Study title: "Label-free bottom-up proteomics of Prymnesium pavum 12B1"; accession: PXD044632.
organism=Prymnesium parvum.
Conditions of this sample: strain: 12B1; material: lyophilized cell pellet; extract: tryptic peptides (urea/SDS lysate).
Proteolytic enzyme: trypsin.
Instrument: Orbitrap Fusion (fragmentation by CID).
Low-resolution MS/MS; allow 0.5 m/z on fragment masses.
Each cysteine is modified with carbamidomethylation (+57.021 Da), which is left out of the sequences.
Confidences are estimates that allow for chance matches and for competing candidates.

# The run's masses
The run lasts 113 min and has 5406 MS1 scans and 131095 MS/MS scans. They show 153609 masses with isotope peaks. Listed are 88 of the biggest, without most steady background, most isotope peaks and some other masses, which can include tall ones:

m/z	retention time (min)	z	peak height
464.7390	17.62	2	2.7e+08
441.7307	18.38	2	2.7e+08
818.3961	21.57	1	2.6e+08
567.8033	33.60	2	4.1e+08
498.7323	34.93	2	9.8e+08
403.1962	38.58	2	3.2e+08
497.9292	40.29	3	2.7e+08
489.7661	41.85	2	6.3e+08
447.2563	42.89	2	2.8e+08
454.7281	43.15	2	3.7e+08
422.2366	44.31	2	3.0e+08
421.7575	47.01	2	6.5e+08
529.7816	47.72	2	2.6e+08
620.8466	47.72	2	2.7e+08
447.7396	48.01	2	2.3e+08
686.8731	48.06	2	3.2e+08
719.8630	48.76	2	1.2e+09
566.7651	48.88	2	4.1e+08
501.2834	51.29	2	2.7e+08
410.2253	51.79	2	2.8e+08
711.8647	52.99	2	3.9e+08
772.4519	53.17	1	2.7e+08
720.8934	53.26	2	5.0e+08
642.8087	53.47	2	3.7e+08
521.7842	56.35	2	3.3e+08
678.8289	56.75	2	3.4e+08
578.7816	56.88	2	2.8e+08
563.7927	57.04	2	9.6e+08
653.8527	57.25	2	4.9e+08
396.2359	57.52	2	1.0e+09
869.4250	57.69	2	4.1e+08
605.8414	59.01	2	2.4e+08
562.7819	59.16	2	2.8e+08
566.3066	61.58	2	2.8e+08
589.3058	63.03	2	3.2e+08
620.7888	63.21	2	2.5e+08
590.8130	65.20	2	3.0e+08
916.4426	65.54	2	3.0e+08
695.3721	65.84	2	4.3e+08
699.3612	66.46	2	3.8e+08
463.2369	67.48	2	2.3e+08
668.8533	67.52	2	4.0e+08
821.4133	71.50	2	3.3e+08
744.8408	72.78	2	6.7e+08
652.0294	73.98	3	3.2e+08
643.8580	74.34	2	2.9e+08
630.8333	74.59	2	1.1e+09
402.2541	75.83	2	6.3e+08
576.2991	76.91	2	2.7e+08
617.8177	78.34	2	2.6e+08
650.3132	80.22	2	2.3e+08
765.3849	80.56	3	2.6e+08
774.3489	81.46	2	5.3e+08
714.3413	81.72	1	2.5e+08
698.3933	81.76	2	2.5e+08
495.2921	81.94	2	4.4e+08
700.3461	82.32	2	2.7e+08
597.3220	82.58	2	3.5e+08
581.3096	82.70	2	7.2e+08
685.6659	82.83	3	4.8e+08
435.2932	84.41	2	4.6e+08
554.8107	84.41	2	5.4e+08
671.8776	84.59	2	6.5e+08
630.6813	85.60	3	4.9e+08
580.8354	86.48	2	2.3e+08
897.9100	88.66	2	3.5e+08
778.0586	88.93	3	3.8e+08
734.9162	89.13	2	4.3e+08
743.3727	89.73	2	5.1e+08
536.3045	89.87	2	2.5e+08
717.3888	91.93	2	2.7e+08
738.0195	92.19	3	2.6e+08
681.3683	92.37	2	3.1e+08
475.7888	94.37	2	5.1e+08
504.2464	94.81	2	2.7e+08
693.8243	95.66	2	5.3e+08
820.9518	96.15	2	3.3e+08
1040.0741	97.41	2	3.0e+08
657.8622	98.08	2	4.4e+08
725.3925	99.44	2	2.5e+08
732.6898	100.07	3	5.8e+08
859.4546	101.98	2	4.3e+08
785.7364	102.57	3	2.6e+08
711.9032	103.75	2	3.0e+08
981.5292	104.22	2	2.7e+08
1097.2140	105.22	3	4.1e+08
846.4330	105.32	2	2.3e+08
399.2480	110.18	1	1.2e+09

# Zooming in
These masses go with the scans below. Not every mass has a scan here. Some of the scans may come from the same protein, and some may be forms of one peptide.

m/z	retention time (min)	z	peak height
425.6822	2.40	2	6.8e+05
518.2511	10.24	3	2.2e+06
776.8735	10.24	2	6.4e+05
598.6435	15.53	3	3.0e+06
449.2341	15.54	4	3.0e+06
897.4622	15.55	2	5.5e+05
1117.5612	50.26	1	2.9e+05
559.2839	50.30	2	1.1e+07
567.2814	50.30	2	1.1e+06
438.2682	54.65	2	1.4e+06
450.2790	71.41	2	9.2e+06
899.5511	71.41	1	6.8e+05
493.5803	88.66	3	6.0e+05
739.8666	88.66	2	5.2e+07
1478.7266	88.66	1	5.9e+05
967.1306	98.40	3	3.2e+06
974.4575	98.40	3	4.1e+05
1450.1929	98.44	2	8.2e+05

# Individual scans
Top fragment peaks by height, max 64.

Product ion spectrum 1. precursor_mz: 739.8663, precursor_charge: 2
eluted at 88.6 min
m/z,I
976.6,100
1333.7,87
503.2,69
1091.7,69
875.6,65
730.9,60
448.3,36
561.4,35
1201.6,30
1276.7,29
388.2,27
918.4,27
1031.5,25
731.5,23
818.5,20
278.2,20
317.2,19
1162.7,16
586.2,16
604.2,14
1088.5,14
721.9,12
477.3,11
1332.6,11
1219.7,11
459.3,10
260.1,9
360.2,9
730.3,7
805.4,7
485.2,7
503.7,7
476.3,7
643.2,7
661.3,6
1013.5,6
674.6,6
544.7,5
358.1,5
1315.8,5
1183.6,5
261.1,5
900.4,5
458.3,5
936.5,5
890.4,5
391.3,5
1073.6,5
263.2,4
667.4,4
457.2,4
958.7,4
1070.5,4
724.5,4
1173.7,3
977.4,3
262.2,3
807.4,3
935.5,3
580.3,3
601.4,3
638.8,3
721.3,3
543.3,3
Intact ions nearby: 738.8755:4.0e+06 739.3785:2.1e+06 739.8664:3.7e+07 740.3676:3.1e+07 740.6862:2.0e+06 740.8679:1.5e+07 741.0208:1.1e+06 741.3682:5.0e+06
Peptide: QMKEAMQEDKLK
Posterior probability: 0.85
Next best: none
Source protein: SAM domain-containing protein (AB1Y20_010210, A0AB34K6Q6)
Assignments: 260.1 (b2+ or y2+); 360.2 (a3+); 388.2 (b3+ or y3+); 503.2 (y4+); 730.9 (parent-H2O++); 976.6 (b8+); 1091.7 (y9+); 1201.6 (b10-H2O+ or y10-H2O+); 1219.7 (y10+ or b10+); 1315.8 (b11-NH3+); 1332.6 (b11+); 1333.7 (y11-NH3+)

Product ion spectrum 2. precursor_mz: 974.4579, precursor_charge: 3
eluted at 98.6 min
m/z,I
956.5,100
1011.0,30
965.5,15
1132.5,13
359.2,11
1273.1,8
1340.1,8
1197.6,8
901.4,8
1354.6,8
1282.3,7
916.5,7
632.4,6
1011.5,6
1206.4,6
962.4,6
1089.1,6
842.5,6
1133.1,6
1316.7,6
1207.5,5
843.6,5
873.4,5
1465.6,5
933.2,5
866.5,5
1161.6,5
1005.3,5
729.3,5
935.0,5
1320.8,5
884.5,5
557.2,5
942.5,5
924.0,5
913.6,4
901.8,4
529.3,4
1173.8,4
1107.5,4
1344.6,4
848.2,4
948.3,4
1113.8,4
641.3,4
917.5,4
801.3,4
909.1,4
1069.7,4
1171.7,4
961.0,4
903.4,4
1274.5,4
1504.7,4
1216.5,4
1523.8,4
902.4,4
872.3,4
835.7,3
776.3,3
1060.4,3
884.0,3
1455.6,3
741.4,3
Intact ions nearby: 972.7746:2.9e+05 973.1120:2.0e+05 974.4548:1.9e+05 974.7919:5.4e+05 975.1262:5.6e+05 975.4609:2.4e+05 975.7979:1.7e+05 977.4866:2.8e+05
Peptide: ANNEASASGVPGNTSTAATEGVALAEGLDPK + a sodium ion in place of a proton (+21.982 Da) (site open)
Posterior probability: 0.40
Next best: none
Source protein: SAM domain-containing protein (AB1Y20_010210, A0AB34K6Q6), if the peptide is right
Assignments: 359.2 (y3+); 529.3 (y5+); 729.3 (y7+); 842.5 (y8+); 884.5 (b10-NH3+); 901.4 (b10+); 913.6 (y9+); 962.4 (y20++); 1011.0 (y21++); 1069.7 (y11+); 1089.1 (y23++); 1132.5 (y24++ or b25++); 1273.1 (b28-H2O++); 1282.3 (b28++); 1340.1 (b29++)

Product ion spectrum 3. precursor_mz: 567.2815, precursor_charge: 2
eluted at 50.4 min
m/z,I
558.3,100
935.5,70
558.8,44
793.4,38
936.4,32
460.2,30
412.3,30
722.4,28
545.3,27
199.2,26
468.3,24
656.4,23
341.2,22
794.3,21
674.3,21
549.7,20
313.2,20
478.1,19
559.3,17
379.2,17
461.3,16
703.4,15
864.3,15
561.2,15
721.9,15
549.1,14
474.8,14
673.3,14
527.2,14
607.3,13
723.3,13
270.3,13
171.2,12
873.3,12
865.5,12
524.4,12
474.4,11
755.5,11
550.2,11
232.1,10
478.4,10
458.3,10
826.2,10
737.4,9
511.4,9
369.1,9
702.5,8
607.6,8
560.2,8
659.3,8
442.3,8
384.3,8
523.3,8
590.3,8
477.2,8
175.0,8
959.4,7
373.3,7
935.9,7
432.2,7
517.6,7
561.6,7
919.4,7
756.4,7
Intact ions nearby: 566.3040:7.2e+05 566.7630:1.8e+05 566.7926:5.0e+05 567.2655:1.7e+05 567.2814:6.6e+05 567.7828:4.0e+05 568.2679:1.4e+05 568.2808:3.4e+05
Peptide: VVAAADEVM(+15.99)GR
Posterior probability: 0.99
Next best: none
Source protein: SAM domain-containing protein (AB1Y20_010210, A0AB34K6Q6)
Assignments: 171.2 (a2+); 175.0 (y1+); 199.2 (b2+); 232.1 (y2+); 270.3 (b3+); 313.2 (a4+); 341.2 (b4+); 379.2 (y3+); 384.3 (a5+); 412.3 (b5+); 460.2 (y4-H2O+); 468.3 (y9++); 478.4 (y4+); 527.2 (b6+); 558.3 (parent-H2O++); 590.3 (y5-NH3+); 607.3 (y5+); 656.4 (b7+); 722.4 (y6+); 723.3 (y6+ 13C); 737.4 (b8-H2O+); 755.5 (b8+); 793.4 (y7+); 794.3 (y7+ 13C); 864.3 (y8+); 935.5 (y9+); 959.4 (b10+)

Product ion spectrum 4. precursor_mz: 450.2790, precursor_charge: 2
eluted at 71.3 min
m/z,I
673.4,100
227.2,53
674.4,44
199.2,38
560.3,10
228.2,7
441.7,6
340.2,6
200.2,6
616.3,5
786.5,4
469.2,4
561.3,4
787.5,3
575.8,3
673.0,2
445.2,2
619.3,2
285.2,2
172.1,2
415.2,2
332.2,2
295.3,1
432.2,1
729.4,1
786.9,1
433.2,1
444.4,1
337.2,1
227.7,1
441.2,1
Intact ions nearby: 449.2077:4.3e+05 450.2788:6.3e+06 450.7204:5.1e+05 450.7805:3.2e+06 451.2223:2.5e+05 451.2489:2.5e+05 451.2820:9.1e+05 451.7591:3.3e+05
Peptide: ILLDLNAK
Posterior probability: 0.99
Next best: none
Source protein: SAM domain-containing protein (AB1Y20_010210, A0AB34K6Q6)
Assignments: 199.2 (a2+); 227.2 (b2+); 332.2 (y3+); 340.2 (b3+); 445.2 (y4+); 560.3 (y5+); 561.3 (y5+ 13C); 673.4 (y6+); 674.4 (y6+ 13C); 786.5 (y7+)

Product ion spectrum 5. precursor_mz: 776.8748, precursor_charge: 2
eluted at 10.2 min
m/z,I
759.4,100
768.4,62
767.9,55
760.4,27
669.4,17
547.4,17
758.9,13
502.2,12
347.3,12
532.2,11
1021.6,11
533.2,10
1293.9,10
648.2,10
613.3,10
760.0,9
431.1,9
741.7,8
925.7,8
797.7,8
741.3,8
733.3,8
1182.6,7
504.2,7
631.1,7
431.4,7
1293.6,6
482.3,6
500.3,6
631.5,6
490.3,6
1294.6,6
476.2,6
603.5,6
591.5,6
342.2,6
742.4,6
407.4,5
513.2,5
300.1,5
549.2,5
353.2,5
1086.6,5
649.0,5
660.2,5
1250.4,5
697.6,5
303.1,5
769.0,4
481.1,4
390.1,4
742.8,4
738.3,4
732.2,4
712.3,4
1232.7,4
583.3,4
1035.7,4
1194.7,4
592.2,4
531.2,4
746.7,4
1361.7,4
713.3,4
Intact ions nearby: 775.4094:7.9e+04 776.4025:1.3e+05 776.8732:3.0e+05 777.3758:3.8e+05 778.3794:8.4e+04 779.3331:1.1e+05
Peptide: EQIEQQQHTQQR
Posterior probability: 0.99
Next best: none
Source protein: SAM domain-containing protein (AB1Y20_010210, A0AB34K6Q6)
Assignments: 303.1 (y2+); 353.2 (b3-H2O+); 431.1 (y3+); 482.3 (b4-H2O+); 500.3 (b4+); 532.2 (y4+); 648.2 (y10++); 669.4 (y5+); 738.3 (b6-H2O+); 767.9 (parent-H2O++); 797.7 (y6+); 925.7 (y7+); 1021.6 (b8+); 1035.7 (y8-H2O+); 1182.6 (y9+); 1232.7 (b10-H2O+); 1250.4 (b10+); 1361.7 (b11-NH3+)

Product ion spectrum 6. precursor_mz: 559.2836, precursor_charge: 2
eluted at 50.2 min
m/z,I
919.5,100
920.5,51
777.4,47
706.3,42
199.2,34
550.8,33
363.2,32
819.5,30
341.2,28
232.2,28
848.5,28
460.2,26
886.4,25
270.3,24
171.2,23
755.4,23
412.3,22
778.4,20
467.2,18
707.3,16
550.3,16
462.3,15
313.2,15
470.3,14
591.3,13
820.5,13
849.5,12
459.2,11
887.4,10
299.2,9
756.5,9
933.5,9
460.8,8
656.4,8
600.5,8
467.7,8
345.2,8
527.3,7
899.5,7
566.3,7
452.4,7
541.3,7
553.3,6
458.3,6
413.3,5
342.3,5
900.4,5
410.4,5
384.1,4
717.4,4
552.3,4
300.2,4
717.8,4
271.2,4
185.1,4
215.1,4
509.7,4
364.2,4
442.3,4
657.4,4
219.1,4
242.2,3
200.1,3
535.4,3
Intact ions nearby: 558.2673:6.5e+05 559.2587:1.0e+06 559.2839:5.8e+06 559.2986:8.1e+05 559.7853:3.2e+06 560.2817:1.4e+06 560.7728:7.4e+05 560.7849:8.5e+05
Compared with scan 3, the neutral mass is about 16.00 Da lighter. Recurring here: that scan's b2+, b3+, b4+, b5+, b6+, b7+, b8+ and y2+. Shifted by that mass: scan 3's y3+ to 363.2, y4+ to 462.3, y5+ to 591.3, y6+ to 706.3, y7+ to 777.4.
Peptide: VVAAADEVMGR
Posterior probability: 0.99
Next best: none
Source protein: SAM domain-containing protein (AB1Y20_010210, A0AB34K6Q6)
Assignments: 171.2 (a2+); 199.2 (b2+); 215.1 (y2-NH3+); 232.2 (y2+); 242.2 (a3+); 270.3 (b3+); 313.2 (a4+); 341.2 (b4+); 345.2 (y3-H2O+); 363.2 (y3+); 364.2 (y3+ 13C); 412.3 (b5+); 413.3 (b5+ 13C); 460.2 (y9++); 462.3 (y4+); 527.3 (b6+); 550.3 (parent-H2O++); 591.3 (y5+); 656.4 (b7+); 657.4 (b7+ 13C); 706.3 (y6+); 707.3 (y6+ 13C); 755.4 (b8+); 756.5 (b8+ 13C); 777.4 (y7+); 778.4 (y7+ 13C); 848.5 (y8+); 849.5 (y8+ 13C); 886.4 (b9+); 887.4 (b9+ 13C); 919.5 (y9+); 920.5 (y9+ 13C)

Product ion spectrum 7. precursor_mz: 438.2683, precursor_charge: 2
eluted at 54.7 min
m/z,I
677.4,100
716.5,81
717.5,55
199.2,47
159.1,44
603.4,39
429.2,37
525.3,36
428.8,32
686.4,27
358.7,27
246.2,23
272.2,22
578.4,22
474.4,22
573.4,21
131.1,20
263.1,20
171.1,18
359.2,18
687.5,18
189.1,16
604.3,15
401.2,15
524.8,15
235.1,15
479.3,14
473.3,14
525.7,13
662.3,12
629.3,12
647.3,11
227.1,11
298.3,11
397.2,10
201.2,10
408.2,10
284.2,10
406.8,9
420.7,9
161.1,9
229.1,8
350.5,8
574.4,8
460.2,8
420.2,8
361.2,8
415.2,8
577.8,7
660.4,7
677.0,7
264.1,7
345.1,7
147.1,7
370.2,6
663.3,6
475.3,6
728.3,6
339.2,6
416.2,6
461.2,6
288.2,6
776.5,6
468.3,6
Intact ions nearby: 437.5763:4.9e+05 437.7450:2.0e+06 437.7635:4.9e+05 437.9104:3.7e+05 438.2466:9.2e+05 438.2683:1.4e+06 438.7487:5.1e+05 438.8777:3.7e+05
Peptide: VVVVAFNK
Posterior probability: 0.99
Next best: none
Source protein: SAM domain-containing protein (AB1Y20_010210, A0AB34K6Q6)
Assignments: 147.1 (y1+); 171.1 (a2+); 199.2 (b2+); 298.3 (b3+); 339.2 (y6++); 397.2 (b4+); 408.2 (y3+); 429.2 (parent-H2O++); 468.3 (b5+); 479.3 (y4+); 578.4 (y5+); 660.4 (y6-NH3+); 677.4 (y6+); 776.5 (y7+)

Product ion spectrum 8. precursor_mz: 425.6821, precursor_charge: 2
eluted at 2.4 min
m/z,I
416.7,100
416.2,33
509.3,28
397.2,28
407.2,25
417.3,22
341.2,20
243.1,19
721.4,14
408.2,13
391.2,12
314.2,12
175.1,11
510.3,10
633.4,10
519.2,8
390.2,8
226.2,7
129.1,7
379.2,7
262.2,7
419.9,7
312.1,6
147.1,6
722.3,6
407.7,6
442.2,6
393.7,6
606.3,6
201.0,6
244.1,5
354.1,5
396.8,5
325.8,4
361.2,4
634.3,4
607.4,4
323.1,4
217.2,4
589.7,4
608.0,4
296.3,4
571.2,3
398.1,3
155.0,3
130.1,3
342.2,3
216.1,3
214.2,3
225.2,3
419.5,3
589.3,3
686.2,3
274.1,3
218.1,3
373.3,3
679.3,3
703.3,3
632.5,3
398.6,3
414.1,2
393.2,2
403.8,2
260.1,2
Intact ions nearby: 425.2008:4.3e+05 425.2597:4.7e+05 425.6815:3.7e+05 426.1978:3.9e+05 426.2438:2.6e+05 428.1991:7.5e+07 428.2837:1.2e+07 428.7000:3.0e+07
Peptide: EAMQEDK
Posterior probability: 0.99
Next best: none
Source protein: SAM domain-containing protein (AB1Y20_010210, A0AB34K6Q6)
Assignments: 147.1 (y1+); 201.0 (b2+); 262.2 (y2+); 314.2 (b3-H2O+); 391.2 (y3+); 416.7 (parent-H2O++); 442.2 (b4-H2O+); 519.2 (y4+); 571.2 (b5-H2O+); 589.3 (b5+); 686.2 (b6-H2O+); 721.4 (y6+); 722.3 (y6+ 13C)

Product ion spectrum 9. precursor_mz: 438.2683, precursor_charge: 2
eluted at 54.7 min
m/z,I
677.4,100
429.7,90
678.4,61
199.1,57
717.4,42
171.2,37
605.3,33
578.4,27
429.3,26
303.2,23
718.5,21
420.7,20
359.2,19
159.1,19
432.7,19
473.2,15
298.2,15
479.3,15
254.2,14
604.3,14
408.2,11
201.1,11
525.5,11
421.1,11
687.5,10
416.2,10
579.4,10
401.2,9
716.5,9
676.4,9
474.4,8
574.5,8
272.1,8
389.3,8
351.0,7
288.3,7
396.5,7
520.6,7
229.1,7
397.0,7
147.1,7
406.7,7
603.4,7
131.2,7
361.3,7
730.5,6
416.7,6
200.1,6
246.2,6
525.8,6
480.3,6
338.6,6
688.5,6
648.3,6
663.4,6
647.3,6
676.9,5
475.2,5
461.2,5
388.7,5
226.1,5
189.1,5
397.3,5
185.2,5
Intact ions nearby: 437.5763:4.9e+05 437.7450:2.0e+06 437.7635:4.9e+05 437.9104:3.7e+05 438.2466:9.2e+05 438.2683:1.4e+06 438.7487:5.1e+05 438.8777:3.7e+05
The same precursor as scan 7 and at about the same time. The peaks in common include scan 7's b2+, b3+, y1+, y3+, y4+, y5+ and y6+.
Peptide: VVVVAFNK
Posterior probability: 0.99
Next best: none
Source protein: SAM domain-containing protein (AB1Y20_010210, A0AB34K6Q6)
Assignments: 147.1 (y1+); 171.2 (a2+); 199.1 (b2+); 298.2 (b3+); 388.7 (y7++); 408.2 (y3+); 429.7 (parent-H2O++); 479.3 (y4+); 480.3 (y4+ 13C); 578.4 (y5+); 579.4 (y5+ 13C); 677.4 (y6+)

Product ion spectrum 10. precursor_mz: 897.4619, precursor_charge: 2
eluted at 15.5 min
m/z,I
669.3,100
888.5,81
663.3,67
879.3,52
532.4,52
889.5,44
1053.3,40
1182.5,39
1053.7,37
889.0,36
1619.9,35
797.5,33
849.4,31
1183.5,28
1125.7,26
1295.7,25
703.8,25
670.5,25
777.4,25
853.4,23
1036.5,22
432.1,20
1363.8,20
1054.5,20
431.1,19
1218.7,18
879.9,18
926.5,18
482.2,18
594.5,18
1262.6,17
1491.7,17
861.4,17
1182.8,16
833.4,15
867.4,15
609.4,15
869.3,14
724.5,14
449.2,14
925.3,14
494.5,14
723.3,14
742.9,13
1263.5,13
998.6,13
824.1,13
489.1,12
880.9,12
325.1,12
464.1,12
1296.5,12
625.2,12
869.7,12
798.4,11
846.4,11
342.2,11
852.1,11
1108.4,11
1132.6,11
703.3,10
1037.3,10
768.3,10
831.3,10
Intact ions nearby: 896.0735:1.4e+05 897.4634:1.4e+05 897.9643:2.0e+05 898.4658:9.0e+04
Against scan 5, this peptide measures about 241.17 Da heavier. Recurring here: scan 5's y3+, y4+, y5+, y6+, y7+ and y9+. Shifted by that mass: that scan's b8+ to 1262.6 (b10+ here), b10+ to 1491.7 (b12+ here).
Peptide: LKEQIEQQQHTQQR
Posterior probability: 0.98
Next best: none
Source protein: SAM domain-containing protein (AB1Y20_010210, A0AB34K6Q6)
Assignments: 431.1 (y3+); 482.2 (b4-NH3+); 532.4 (y4+); 594.5 (b5-H2O+); 669.3 (y5+); 670.5 (y5+ 13C); 723.3 (b6-H2O+); 724.5 (b6-NH3+); 797.5 (y6+); 798.4 (y6+ 13C); 869.7 (b7+); 888.5 (parent-H2O++); 925.3 (y7+); 1036.5 (y8-NH3+); 1053.3 (y8+); 1125.7 (b9+); 1182.5 (y9+); 1262.6 (b10+); 1263.5 (b10+ 13C); 1295.7 (y10+); 1296.5 (y10+ 13C); 1363.8 (b11+); 1491.7 (b12+); 1619.9 (b13+)

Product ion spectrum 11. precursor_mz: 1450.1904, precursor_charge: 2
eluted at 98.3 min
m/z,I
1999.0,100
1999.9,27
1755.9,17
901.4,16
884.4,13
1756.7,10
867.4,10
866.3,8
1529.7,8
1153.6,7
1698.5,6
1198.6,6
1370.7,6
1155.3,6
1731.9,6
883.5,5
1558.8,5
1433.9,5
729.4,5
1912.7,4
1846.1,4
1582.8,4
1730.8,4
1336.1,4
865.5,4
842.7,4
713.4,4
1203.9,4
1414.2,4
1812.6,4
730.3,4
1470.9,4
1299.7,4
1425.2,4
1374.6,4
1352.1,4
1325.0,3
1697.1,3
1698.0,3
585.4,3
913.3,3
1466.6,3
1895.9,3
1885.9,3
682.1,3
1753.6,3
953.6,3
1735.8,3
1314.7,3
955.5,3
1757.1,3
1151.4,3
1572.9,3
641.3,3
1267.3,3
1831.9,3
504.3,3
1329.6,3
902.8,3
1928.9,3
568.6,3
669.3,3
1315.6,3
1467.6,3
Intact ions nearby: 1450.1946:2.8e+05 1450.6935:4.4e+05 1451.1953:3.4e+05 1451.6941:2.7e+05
Peptide: ANNEASASGVPGNTSTAATEGVALAEGLDPK
Posterior probability: 0.90
Next best: none
Source protein: SAM domain-containing protein (AB1Y20_010210, A0AB34K6Q6)
Assignments: 641.3 (b7-NH3+); 729.4 (y7+); 866.3 (y18++); 883.5 (b10-H2O+); 884.4 (b10-NH3+); 901.4 (b10+); 1198.6 (y12+); 1299.7 (y13+); 1329.6 (a15+); 1370.7 (y14+); 1529.7 (b17+); 1582.8 (b18-H2O+); 1999.0 (y21+); 1999.9 (y21+ 13C)

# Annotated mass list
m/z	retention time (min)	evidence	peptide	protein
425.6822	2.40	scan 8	EAMQEDK	SAM domain-containing protein (A0AB34K6Q6)
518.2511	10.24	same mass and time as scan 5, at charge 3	EQIEQQQHTQQR	SAM domain-containing protein (A0AB34K6Q6)
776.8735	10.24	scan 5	EQIEQQQHTQQR	SAM domain-containing protein (A0AB34K6Q6)
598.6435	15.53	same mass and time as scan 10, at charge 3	LKEQIEQQQHTQQR	SAM domain-containing protein (A0AB34K6Q6)
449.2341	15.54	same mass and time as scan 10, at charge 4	LKEQIEQQQHTQQR	SAM domain-containing protein (A0AB34K6Q6)
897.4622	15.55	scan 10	LKEQIEQQQHTQQR	SAM domain-containing protein (A0AB34K6Q6)
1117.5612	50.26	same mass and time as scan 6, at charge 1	VVAAADEVMGR	SAM domain-containing protein (A0AB34K6Q6)
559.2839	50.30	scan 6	VVAAADEVMGR	SAM domain-containing protein (A0AB34K6Q6)
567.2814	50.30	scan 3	VVAAADEVM(+15.99)GR	SAM domain-containing protein (A0AB34K6Q6)
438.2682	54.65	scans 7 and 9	VVVVAFNK	SAM domain-containing protein (A0AB34K6Q6)
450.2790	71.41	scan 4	ILLDLNAK	SAM domain-containing protein (A0AB34K6Q6)
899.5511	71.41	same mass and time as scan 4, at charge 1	ILLDLNAK	SAM domain-containing protein (A0AB34K6Q6)
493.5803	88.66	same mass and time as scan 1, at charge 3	QMKEAMQEDKLK	SAM domain-containing protein (A0AB34K6Q6)
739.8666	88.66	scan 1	QMKEAMQEDKLK	SAM domain-containing protein (A0AB34K6Q6)
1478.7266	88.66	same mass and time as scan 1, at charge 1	QMKEAMQEDKLK	SAM domain-containing protein (A0AB34K6Q6)
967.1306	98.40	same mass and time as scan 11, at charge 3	ANNEASASGVPGNTSTAATEGVALAEGLDPK	SAM domain-containing protein (A0AB34K6Q6)
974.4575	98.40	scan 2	ANNEASASGVPGNTSTAATEGVALAEGLDPK with a sodium ion in place of a proton (+21.982 Da) (unlocalised) (only a guess)	SAM domain-containing protein (A0AB34K6Q6), if the peptide is right
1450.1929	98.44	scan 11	ANNEASASGVPGNTSTAATEGVALAEGLDPK	SAM domain-containing protein (A0AB34K6Q6)

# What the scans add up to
- Scans 1, 3, 4, 5, 6, 7, 8, 9, 10 and 11: 8 peptides of SAM domain-containing protein (AB1Y20_010210, A0AB34K6Q6). These scans cover residues 144-155, 165-178, 226-256, 308-315, 408-418 and 426-433 of its 460 residues. Scan 2 may belong here too.